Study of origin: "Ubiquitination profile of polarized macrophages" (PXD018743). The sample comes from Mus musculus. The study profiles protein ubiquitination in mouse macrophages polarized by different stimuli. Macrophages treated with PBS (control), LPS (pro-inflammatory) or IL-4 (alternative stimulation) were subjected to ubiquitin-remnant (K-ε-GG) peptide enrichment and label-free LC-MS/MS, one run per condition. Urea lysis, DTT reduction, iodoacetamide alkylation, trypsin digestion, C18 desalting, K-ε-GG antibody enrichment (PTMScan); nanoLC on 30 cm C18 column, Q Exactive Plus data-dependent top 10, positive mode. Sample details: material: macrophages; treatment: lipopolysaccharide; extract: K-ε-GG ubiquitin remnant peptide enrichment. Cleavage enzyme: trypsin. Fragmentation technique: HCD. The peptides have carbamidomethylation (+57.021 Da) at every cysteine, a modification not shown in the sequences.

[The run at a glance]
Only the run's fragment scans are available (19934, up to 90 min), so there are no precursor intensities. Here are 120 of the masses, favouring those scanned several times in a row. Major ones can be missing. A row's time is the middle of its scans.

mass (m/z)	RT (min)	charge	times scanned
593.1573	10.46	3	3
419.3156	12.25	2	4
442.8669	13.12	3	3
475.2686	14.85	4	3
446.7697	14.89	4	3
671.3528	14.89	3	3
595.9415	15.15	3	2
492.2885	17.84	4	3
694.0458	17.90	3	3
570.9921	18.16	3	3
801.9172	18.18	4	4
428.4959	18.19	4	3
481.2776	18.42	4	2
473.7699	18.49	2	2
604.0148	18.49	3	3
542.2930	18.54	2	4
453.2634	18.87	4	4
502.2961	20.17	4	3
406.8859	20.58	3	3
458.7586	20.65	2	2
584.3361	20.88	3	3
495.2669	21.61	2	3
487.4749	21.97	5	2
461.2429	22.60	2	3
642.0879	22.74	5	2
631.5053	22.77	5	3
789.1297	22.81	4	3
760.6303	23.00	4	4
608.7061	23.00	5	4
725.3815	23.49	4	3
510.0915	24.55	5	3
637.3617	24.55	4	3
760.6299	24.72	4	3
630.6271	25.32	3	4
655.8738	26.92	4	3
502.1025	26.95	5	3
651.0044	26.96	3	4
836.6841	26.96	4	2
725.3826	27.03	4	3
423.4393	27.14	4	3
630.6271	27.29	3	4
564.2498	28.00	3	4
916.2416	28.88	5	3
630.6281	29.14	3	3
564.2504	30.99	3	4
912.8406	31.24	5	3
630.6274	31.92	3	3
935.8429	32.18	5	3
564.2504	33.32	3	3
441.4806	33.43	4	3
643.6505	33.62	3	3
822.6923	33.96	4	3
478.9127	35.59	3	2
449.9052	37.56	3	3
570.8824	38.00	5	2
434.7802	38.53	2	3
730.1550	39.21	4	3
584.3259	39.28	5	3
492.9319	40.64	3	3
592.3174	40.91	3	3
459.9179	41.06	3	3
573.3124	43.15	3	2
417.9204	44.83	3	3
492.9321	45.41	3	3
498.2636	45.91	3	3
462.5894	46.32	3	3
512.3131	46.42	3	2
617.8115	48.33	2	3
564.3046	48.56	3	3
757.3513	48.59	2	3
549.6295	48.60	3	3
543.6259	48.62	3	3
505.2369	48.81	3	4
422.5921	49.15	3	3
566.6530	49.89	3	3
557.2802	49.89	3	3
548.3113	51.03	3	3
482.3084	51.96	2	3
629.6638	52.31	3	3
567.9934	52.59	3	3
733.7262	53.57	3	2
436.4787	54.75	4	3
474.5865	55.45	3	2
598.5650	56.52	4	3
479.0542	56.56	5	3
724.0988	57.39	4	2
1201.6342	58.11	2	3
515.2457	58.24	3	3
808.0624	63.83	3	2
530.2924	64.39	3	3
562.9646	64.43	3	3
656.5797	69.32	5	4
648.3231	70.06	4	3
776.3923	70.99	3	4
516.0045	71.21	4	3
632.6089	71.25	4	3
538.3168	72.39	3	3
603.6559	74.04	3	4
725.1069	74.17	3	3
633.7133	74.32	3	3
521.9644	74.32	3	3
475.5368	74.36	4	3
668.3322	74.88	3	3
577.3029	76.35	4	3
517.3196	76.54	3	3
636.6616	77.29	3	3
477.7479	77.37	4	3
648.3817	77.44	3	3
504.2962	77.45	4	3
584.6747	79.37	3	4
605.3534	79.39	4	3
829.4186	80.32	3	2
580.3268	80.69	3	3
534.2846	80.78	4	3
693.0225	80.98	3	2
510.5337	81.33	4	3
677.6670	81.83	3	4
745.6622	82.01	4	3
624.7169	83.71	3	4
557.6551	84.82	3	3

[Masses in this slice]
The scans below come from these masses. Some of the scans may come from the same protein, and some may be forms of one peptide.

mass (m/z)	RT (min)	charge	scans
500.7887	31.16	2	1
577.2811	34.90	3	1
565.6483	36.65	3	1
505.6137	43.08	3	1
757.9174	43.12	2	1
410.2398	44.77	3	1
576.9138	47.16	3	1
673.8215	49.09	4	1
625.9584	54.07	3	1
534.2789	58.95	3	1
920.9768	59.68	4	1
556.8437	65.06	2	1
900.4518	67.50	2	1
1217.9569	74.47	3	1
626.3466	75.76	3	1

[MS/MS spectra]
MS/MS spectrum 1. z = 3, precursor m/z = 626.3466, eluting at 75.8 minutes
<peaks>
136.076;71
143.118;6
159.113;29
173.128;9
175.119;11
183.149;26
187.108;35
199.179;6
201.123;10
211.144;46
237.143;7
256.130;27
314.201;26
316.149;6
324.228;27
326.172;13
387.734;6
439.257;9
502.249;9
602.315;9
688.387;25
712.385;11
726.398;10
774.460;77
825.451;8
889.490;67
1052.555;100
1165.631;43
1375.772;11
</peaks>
First choice: VSSLDPLLYDFPK(+114.04)LR
Estimated confidence: 0.99
Other candidates: none
Protein: Immunity-related GTPase family M protein 1 (Irgm1, Q60766)
Fragment annotation:
136.08	imm. Y
159.11	a(2)
173.13	int SL-CO
175.12	y(1)
183.15	int PL-CO
187.11	b(2)
201.12	int SL
211.14	int PL
256.13	b(3)-H2O
314.20	y(4)^2+
316.15	int SLD
324.23	int PLL
326.17	int LDP
387.73	y(5)^2+
439.26	int LDPL
502.25	b(5)
602.32	int PLLYD
688.39	y(10)^2+
712.39	b(7)
774.46	y(5)
889.49	y(6)
1052.56	y(7)
1165.63	y(8)
1375.77	y(10)

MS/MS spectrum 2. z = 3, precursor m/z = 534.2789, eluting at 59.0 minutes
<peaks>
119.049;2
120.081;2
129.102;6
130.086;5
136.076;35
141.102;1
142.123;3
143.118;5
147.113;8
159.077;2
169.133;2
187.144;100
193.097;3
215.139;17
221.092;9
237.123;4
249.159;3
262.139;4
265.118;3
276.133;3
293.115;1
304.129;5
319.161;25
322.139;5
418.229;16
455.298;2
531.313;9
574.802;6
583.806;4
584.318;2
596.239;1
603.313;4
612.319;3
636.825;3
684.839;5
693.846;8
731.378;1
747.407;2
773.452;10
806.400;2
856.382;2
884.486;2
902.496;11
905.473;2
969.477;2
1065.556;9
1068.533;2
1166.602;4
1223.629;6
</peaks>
First choice: TLYGTYEK(+114.04)IVGDK
Estimated confidence: 0.99
Other candidates: none
Protein: Immunity-related GTPase family M protein 1 (Irgm1, Q60766)
Fragment annotation:
129.10	y(1)-H2O
130.09	y(1)-NH3
136.08	imm. Y
147.11	y(1)
159.08	int GT
187.14	a(2)
193.10	int YG-CO
215.14	b(2)
221.09	int YG
237.12	int TY-CO
262.14	y(2)
265.12	int TY
293.12	int YE
304.13	int YGT-H2O
319.16	y(3)
322.14	int YGT
418.23	y(4)
455.30	int K(+114.04)IV
531.31	y(5)
574.80	y(9)-H2O^2+
583.81	y(9)^2+
603.31	y(10)-H2O^2+
612.32	y(10)^2+
684.84	y(11)-H2O^2+
693.85	y(11)^2+
773.45	y(6)
884.49	y(7)-H2O
902.50	y(7)
1065.56	y(8)
1166.60	y(9)
1223.63	y(10)

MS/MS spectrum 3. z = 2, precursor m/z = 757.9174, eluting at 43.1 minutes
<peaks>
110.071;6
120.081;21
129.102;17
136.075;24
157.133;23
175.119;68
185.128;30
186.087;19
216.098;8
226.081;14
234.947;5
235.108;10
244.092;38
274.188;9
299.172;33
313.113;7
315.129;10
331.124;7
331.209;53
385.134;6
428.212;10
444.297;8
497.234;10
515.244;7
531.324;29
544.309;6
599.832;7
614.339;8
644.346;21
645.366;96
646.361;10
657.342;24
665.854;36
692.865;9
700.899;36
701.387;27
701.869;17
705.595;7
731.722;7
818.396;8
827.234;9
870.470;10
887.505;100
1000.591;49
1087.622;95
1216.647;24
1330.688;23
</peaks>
First choice: IANESLK(+114.04)NSLGVR
Estimated confidence: 0.99
Other candidates: none
Protein: Immunity-related GTPase family M protein 1 (Irgm1, Q60766)
Fragment annotation:
157.13	a(2)
175.12	y(1)
185.13	b(2)
186.09	int AN
216.10	int NE-CO
226.08	int NE-H2O
244.09	int NE
274.19	y(2)
299.17	b(3)
313.11	int NES-H2O
315.13	int ANE
331.12	int NES
331.21	y(3)
428.21	b(4)
444.30	y(4)
497.23	b(5)-H2O
515.24	b(5)
531.32	y(5)
544.31	y(9)^2+
599.83	y(10)-H2O^2+
645.37	y(6)
657.34	y(11)-NH3^2+
665.85	y(11)^2+
692.87	y(12)-NH3^2+
870.47	b(7)
887.51	y(7)
1000.59	y(8)
1087.62	y(9)
1216.65	y(10)
1330.69	y(11)

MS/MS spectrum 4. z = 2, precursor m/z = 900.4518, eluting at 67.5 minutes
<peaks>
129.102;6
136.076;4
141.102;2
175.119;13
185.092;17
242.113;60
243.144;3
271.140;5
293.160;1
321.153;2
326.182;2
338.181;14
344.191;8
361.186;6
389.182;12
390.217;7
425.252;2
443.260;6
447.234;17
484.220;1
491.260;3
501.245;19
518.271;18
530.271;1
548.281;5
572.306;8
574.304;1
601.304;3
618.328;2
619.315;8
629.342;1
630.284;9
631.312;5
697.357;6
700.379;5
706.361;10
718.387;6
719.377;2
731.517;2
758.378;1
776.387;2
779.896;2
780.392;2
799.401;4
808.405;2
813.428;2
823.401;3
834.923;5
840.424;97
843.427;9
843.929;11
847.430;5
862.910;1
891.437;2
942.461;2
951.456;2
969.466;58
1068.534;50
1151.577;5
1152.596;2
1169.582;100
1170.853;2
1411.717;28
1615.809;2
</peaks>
First choice: (+42.01)-AAGFK(+114.04)TVEPLEYYR
Estimated confidence: 0.99
Other candidates: none
Protein: Exosome complex component RRP43 (Exosc8, Q9D753)
Fragment annotation:
136.08	imm. Y
175.12	y(1)
185.09	b(2)
242.11	b(3)
321.15	y(2)-NH3
326.18	int K(+114.04)T-H2O
338.18	y(2)
344.19	int K(+114.04)T
361.19	a(4)
389.18	b(4)
425.25	int K(+114.04)TV-H2O
443.26	int K(+114.04)TV
447.23	int GFK(+114.04)
484.22	y(3)-NH3
491.26	int FK(+114.04)T
501.25	y(3)
518.27	int AGFK(+114.04)
548.28	int GFK(+114.04)T
572.31	int K(+114.04)TVE
630.28	y(4)
631.31	b(5)
697.36	y(10)-H2O^2+
706.36	y(10)^2+
779.90	y(11)^2+
780.39	y(11)^2+ isotope
799.40	y(12)-H2O^2+
808.41	y(12)^2+
813.43	b(7)-H2O
823.40	y(6)-NH3
834.92	y(13)-H2O^2+
840.42	y(6)
843.93	y(13)^2+
891.44	precursor-H2O^2+
942.46	b(8)-H2O
951.46	y(7)-H2O
969.47	y(7)
1068.53	y(8)
1151.58	y(9)-H2O
1152.60	b(10)-H2O
1169.58	y(9)
1411.72	y(10)
1615.81	y(12)

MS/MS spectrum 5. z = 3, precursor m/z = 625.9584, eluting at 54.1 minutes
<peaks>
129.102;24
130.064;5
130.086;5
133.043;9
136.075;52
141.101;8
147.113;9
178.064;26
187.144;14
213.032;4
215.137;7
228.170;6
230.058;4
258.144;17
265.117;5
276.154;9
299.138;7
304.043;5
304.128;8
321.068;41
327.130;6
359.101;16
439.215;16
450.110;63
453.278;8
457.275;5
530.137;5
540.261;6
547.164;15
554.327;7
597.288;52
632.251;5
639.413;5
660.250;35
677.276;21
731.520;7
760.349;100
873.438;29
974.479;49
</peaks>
First choice: CCEPLK(+114.04)TLYGTYEK
Estimated confidence: 0.99
Other candidates: none
Protein: Immunity-related GTPase family M protein 1 (Irgm1, Q60766)
Fragment annotation:
129.10	y(1)-H2O
130.09	y(1)-NH3
133.04	a(1)
136.08	imm. Y
147.11	y(1)
187.14	int TL-CO
215.14	int TL
258.14	y(2)-H2O
265.12	int TY
276.15	y(2)
321.07	b(2)
439.22	y(3)
450.11	b(3)
453.28	int PLK(+114.04)
457.28	int LK(+114.04)T
540.26	y(4)
547.16	b(4)
554.33	int PLK(+114.04)T
597.29	y(5)
632.25	a(5)
660.25	b(5)
760.35	y(6)
873.44	y(7)
974.48	y(8)

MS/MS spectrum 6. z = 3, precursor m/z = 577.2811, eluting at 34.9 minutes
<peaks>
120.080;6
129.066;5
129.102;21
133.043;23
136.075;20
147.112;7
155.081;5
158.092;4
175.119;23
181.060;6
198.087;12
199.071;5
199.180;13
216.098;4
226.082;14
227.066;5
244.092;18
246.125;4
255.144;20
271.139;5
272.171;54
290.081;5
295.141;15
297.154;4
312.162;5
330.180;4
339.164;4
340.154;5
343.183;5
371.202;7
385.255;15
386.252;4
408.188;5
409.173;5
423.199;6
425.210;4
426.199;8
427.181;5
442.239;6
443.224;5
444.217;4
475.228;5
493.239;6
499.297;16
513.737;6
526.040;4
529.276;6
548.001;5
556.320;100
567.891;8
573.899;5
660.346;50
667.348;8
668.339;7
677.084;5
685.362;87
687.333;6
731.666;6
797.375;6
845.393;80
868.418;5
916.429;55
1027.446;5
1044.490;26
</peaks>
First choice: QDLSK(+114.04)QACEGNLPR
Estimated confidence: 0.99
Other candidates: none
Protein: Anaphase-promoting complex subunit 1 (Anapc1, P53995)
Fragment annotation:
133.04	imm. C(cam)
158.09	y(1)-NH3
175.12	y(1)
216.10	a(2)
226.08	b(2)-H2O
227.07	b(2)-NH3
244.09	b(2)
255.14	y(2)-NH3
272.17	y(2)
290.08	int CE
330.18	int SK(+114.04)
339.16	b(3)-H2O
340.15	b(3)-NH3
343.18	y(6)^2+
371.20	int K(+114.04)Q
385.26	y(3)
423.20	y(7)^2+
426.20	b(4)-H2O
427.18	b(4)-NH3
442.24	int K(+114.04)QA
443.22	b(7)^2+
499.30	y(4)
513.74	y(9)-H2O^2+
529.28	int SK(+114.04)QA
556.32	y(5)
667.35	y(6)-H2O
668.34	b(5)-H2O
685.36	y(6)
687.33	y(11)^2+
797.38	b(6)-NH3
845.39	y(7)
868.42	b(7)-NH3
916.43	y(8)
1044.49	y(9)

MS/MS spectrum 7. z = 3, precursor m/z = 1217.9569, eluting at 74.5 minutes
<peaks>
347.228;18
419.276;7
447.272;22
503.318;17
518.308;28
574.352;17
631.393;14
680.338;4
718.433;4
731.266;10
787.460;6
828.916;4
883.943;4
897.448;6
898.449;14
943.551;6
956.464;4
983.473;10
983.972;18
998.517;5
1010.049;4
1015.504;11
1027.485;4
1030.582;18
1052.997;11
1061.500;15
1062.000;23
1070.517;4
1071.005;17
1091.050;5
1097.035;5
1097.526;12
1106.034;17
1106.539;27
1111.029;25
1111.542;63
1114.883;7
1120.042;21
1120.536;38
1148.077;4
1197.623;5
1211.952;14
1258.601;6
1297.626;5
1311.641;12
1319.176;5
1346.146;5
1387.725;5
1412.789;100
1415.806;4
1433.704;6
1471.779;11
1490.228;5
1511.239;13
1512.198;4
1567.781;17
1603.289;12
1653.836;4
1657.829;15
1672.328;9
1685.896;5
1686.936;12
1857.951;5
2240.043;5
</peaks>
First choice: none found

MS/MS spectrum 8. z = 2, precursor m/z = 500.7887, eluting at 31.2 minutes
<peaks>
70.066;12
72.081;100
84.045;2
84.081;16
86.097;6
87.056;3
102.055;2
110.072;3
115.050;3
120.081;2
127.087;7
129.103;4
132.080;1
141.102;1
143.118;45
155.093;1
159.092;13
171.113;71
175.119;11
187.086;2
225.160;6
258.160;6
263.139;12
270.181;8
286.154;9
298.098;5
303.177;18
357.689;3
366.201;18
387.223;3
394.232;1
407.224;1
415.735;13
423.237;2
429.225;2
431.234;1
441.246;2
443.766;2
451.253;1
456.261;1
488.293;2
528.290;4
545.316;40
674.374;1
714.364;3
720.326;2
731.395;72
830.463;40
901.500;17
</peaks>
First choice: VAVWK(+114.04)QR
Estimated confidence: 0.99
Other candidates: none
Protein: Immunity-related GTPase family M protein 1 (Irgm1, Q60766)
Fragment annotation:
72.08	imm. V
84.05	imm. Q-NH3
143.12	a(2)
159.09	imm. W
171.11	b(2)
175.12	y(1)
270.18	b(3)
286.15	y(2)-NH3
303.18	y(2)
357.69	y(4)-NH3^2+
366.20	y(4)^2+
407.22	y(5)-NH3^2+
415.74	y(5)^2+
429.23	int WK(+114.04)
451.25	y(6)^2+
456.26	b(4)
528.29	y(3)-NH3
545.32	y(3)
714.36	y(4)-NH3
731.40	y(4)
830.46	y(5)
901.50	y(6)

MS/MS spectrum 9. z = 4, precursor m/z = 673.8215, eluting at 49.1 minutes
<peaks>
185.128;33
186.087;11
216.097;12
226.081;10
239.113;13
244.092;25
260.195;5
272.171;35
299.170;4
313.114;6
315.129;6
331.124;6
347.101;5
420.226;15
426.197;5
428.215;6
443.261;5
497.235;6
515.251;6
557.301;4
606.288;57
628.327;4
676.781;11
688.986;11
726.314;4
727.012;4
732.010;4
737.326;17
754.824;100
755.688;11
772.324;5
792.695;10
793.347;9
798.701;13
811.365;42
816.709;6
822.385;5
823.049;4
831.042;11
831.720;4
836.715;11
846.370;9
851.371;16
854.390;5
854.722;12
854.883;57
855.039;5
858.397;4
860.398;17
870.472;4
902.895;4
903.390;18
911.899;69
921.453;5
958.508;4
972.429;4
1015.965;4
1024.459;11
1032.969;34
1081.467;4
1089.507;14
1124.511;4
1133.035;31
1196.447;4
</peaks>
Relative to scan 3, the neutral mass is about 1177.44 Da heavier. Shared peaks include scan 3's b(2), b(3), b(4), b(5) and b(7). Moved by the same mass, divided by the ion's charge: that scan's y(9)^2+ to 1133.04 (y(19)^2+ here).
First choice: IANESLK(+114.04)NSLGVRDDDNMGECLK
Estimated confidence: 0.99
Other candidates: none
Protein: Immunity-related GTPase family M protein 1 (Irgm1, Q60766)
Fragment annotation:
185.13	b(2)
186.09	int AN
216.10	int NE-CO
226.08	int NE-H2O
244.09	int NE
260.20	y(2)
299.17	b(3)
313.11	int NES-H2O
315.13	int ANE
331.12	int NES
347.10	int GEC
420.23	y(3)
426.20	y(7)^2+
428.22	b(4)
443.26	int SLK(+114.04)
497.24	b(5)-H2O
515.25	b(5)
557.30	int SLK(+114.04)N
606.29	y(5)
628.33	b(6)
676.78	y(11)^2+
688.99	y(17)^3+
726.31	y(12)^2+
737.33	y(6)
754.82	y(13)^2+
755.69	y(19)^3+
798.70	y(20)^3+
811.37	y(14)^2+
836.72	y(21)^3+
846.37	y(15)-NH3^2+
851.37	y(7)
854.88	y(15)^2+
860.40	y(22)^3+
870.47	b(7)
902.90	y(16)-H2O^2+
903.39	y(16)-NH3^2+
911.90	y(16)^2+
921.45	b(16)^2+
1024.46	y(17)-NH3^2+
1032.97	y(17)^2+
1089.51	y(18)^2+
1124.51	y(19)-NH3^2+
1133.04	y(19)^2+
1196.45	y(10)

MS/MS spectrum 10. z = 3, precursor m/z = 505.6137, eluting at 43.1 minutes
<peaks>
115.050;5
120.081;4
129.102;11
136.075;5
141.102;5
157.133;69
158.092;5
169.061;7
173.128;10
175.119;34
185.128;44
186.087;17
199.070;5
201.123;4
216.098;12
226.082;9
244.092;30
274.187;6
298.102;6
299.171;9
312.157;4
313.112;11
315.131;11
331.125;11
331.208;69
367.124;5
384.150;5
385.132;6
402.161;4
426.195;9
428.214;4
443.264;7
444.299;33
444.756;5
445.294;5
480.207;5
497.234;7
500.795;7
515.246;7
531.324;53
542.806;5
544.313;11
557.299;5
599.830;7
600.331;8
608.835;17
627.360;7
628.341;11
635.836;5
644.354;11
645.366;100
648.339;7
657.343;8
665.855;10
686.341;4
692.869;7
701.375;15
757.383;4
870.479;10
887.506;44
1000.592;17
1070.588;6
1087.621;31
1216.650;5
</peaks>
Same neutral mass as scan 3, at another charge and at about the same time. The peaks in common include that scan's y(3), y(5), y(6), y(7), y(8), y(9), y(9)^2+ and y(11)^2+.
First choice: IANESLK(+114.04)NSLGVR
Estimated confidence: 0.99
Other candidates: none
Protein: Immunity-related GTPase family M protein 1 (Irgm1, Q60766)
Fragment annotation:
157.13	a(2)
158.09	y(1)-NH3
173.13	int SL-CO
175.12	y(1)
185.13	b(2)
186.09	int AN
201.12	int SL
216.10	int NE-CO
226.08	int NE-H2O
244.09	int NE
274.19	y(2)
299.17	b(3)
313.11	int NES-H2O
315.13	int ANE
331.13	int NES
331.21	y(3)
402.16	int ANES
428.21	b(4)
443.26	int SLK(+114.04)
497.23	b(5)-H2O
500.80	y(8)^2+
515.25	b(5)
531.32	y(5)
544.31	y(9)^2+
557.30	int SLK(+114.04)N
599.83	y(10)-H2O^2+
600.33	y(10)-H2O^2+ isotope
608.84	y(10)^2+
627.36	y(6)-H2O
645.37	y(6)
657.34	y(11)-NH3^2+
665.86	y(11)^2+
692.87	y(12)-NH3^2+
701.38	y(12)^2+
887.51	y(7)
1000.59	y(8)
1070.59	y(9)-NH3
1087.62	y(9)

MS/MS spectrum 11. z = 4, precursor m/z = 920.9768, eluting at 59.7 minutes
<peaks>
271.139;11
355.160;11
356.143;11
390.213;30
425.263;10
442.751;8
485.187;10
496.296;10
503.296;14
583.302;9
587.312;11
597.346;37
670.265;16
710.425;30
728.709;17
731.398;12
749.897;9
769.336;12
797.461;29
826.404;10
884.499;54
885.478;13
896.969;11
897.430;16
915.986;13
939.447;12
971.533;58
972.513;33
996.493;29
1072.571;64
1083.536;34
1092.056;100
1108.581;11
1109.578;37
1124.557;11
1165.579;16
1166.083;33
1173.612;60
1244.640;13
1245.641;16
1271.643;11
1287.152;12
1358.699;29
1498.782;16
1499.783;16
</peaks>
First choice: VKPEEENAVLK(+114.04)FPEQAGTLQNATTSSSLTAHLR
Estimated confidence: 0.99
Other candidates: none
Protein: Anaphase-promoting complex subunit 1 (Anapc1, P53995)
Fragment annotation:
355.16	int PEQ
356.14	int PEE
390.21	int K(+114.04)F
425.26	y(3)
442.75	y(8)^2+
485.19	int PEEE
496.30	y(4)
503.30	int LK(+114.04)F
583.30	b(5)
587.31	y(11)^2+
597.35	y(5)
670.27	int PEEENA
710.43	y(6)
749.90	b(12)^2+
797.46	y(7)
826.40	b(7)
884.50	y(8)
897.43	b(8)
971.53	y(9)
996.49	b(9)
1072.57	y(10)
1083.54	y(21)-NH3^2+
1092.06	y(21)^2+
1109.58	b(10)
1165.58	y(22)^2+
1166.08	y(22)^2+ isotope
1173.61	y(11)
1244.64	y(12)
1245.64	b(22)-H2O^2+
1358.70	y(13)
1498.78	b(12)
1499.78	b(12) isotope

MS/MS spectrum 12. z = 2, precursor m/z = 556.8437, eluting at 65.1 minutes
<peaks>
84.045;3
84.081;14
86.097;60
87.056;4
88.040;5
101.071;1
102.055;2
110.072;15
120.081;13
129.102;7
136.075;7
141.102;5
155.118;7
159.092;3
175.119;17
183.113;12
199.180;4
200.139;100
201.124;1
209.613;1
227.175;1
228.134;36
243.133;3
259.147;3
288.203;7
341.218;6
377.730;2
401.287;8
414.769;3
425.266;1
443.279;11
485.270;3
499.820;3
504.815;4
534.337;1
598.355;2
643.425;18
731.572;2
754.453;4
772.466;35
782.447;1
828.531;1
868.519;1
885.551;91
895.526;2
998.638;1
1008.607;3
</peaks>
First choice: NILEK(+114.04)ILR
Estimated confidence: 0.98
Other candidates: none
Protein: Immunity-related GTPase family M protein 1 (Irgm1, Q60766)
Fragment annotation:
84.05	imm. E-H2O
86.10	imm. L/I
87.06	a(1)
102.06	imm. E
175.12	y(1)
199.18	int IL-CO
200.14	a(2)
227.18	int IL
228.13	b(2)
243.13	int LE
288.20	y(2)
341.22	b(3)
377.73	y(5)-H2O^2+
401.29	y(3)
443.28	y(6)^2+
485.27	int LEK(+114.04)
499.82	y(7)^2+
598.36	int ILEK(+114.04)
643.43	y(4)
754.45	y(5)-H2O
772.47	y(5)
868.52	y(6)-NH3
885.55	y(6)
998.64	y(7)

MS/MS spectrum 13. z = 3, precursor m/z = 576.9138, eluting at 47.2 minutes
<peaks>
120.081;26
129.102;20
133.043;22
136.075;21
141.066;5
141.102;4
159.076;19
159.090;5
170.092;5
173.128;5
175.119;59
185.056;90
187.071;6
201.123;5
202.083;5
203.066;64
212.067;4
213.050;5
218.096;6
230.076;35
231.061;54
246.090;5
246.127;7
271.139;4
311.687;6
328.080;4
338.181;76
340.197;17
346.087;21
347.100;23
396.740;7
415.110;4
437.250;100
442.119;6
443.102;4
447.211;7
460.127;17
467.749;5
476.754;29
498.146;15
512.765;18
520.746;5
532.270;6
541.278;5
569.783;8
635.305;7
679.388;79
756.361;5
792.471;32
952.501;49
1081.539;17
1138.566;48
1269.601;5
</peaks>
First choice: DDDNMGECLK(+114.04)VYR
Estimated confidence: 0.99
Other candidates: none
Protein: Immunity-related GTPase family M protein 1 (Irgm1, Q60766)
Fragment annotation:
133.04	imm. C(cam)
136.08	imm. Y
159.08	int GE-CO
175.12	y(1)
187.07	int GE
202.08	int DN-CO
203.07	a(2)
213.05	b(2)-H2O
218.10	int NM-CO
230.08	int DN
231.06	b(2)
246.09	int NM
328.08	b(3)-H2O
338.18	y(2)
340.20	y(4)^2+
346.09	b(3)
347.10	int GEC
396.74	y(5)^2+
437.25	y(3)
442.12	b(4)-H2O
443.10	b(4)-NH3
460.13	b(4)
476.75	y(6)^2+
532.27	y(7)-H2O^2+
541.28	y(7)^2+
569.78	y(8)^2+
635.31	y(9)^2+
679.39	y(4)
792.47	y(5)
952.50	y(6)
1081.54	y(7)
1138.57	y(8)
1269.60	y(9)

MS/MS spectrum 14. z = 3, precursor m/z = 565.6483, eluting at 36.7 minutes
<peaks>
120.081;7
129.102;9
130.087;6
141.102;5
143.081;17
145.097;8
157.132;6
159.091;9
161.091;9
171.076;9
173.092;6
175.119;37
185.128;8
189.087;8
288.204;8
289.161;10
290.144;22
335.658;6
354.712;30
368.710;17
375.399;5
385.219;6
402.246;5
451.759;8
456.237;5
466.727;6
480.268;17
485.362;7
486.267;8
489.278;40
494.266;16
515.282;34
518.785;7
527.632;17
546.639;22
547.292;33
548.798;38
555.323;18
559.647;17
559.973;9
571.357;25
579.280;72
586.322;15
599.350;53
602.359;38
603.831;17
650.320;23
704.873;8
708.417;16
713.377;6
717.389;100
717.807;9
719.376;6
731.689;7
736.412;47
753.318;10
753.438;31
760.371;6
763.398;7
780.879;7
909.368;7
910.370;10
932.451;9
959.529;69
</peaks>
First choice: LRDTLHK(+114.04)DLSNIR
Estimated confidence: 0.99
Other candidates: none
Protein: Immunity-related GTPase family M protein 1 (Irgm1, Q60766)
Fragment annotation:
175.12	y(1)
288.20	y(2)
368.71	b(6)^2+
385.22	b(3)
402.25	y(3)
480.27	y(7)^2+
486.27	b(4)
489.28	y(4)
547.29	b(8)^2+
548.80	y(8)^2+
559.65	precursor-H2O^3+
559.97	precursor-NH3^3+
571.36	a(5)
599.35	b(5)
602.36	y(5)
603.83	b(9)^2+
708.42	a(6)
713.38	y(11)^2+
717.39	y(6)
719.38	b(6)-NH3
736.41	b(6)
959.53	y(7)

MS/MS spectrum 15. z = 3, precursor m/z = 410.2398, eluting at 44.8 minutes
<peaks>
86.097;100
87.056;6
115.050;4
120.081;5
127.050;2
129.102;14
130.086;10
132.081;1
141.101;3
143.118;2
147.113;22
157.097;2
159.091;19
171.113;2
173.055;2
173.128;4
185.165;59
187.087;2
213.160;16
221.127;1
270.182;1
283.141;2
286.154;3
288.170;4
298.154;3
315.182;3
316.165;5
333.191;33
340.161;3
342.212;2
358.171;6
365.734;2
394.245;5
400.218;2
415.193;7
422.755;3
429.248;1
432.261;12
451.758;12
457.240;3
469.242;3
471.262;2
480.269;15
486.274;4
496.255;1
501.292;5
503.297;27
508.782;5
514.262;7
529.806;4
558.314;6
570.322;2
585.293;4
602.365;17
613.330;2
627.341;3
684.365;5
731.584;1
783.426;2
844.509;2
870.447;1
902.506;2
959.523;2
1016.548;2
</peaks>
First choice: IVGDK(+114.04)VAVWK
Estimated confidence: 0.99
Other candidates: none
Protein: Immunity-related GTPase family M protein 1 (Irgm1, Q60766)
Fragment annotation:
86.10	imm. L/I
129.10	y(1)-H2O
130.09	y(1)-NH3
143.12	int VA-CO
147.11	y(1)
157.10	int VG
159.09	imm. W
171.11	int VA
173.06	int GD
185.17	a(2)
213.16	b(2)
270.18	b(3)
286.15	int VW
315.18	y(2)-H2O
316.17	y(2)-NH3
333.19	y(2)
342.21	int K(+114.04)V
358.17	int DK(+114.04)
415.19	int GDK(+114.04)
422.76	y(6)^2+
432.26	y(3)
457.24	int DK(+114.04)V
471.26	y(7)-H2O^2+
480.27	y(7)^2+
486.27	y(4)-NH3
503.30	y(4)
508.78	y(8)^2+
514.26	int VGDK(+114.04)
558.31	y(9)^2+
602.37	y(5)
627.34	b(5)
844.51	y(6)
959.52	y(7)
1016.55	y(8)

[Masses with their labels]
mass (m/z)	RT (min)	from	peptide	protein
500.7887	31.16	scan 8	VAVWK(+114.04)QR	Irgm1
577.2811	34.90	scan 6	QDLSK(+114.04)QACEGNLPR	Anapc1
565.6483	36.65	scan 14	LRDTLHK(+114.04)DLSNIR	Irgm1
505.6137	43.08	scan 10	IANESLK(+114.04)NSLGVR	Irgm1
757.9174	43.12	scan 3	IANESLK(+114.04)NSLGVR	Irgm1
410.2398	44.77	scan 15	IVGDK(+114.04)VAVWK	Irgm1
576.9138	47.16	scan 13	DDDNMGECLK(+114.04)VYR	Irgm1
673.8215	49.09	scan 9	IANESLK(+114.04)NSLGVRDDDNMGECLK	Irgm1
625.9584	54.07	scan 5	CCEPLK(+114.04)TLYGTYEK	Irgm1
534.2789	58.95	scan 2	TLYGTYEK(+114.04)IVGDK	Irgm1
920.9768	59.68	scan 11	VKPEEENAVLK(+114.04)FPEQAGTLQNATTSSSLTAHLR	Anapc1
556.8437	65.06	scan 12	NILEK(+114.04)ILR	Irgm1
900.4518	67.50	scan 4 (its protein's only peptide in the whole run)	(+42.01)-AAGFK(+114.04)TVEPLEYYR	Exosc8 (rests on one peptide)
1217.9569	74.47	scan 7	not assigned	-
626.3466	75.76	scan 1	VSSLDPLLYDFPK(+114.04)LR	Irgm1

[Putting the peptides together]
- Scans 1, 2, 3, 5, 8, 9, 10, 12, 13, 14 and 15: 10 peptides of Immunity-related GTPase family M protein 1 (Irgm1, Q60766). These scans cover residues 231-308 and 394-401 of its 409 residues.
- Scans 6 and 11: 2 peptides of Anaphase-promoting complex subunit 1 (Anapc1, P53995). These scans cover residues 274-306 and 981-994 of its 1944 residues.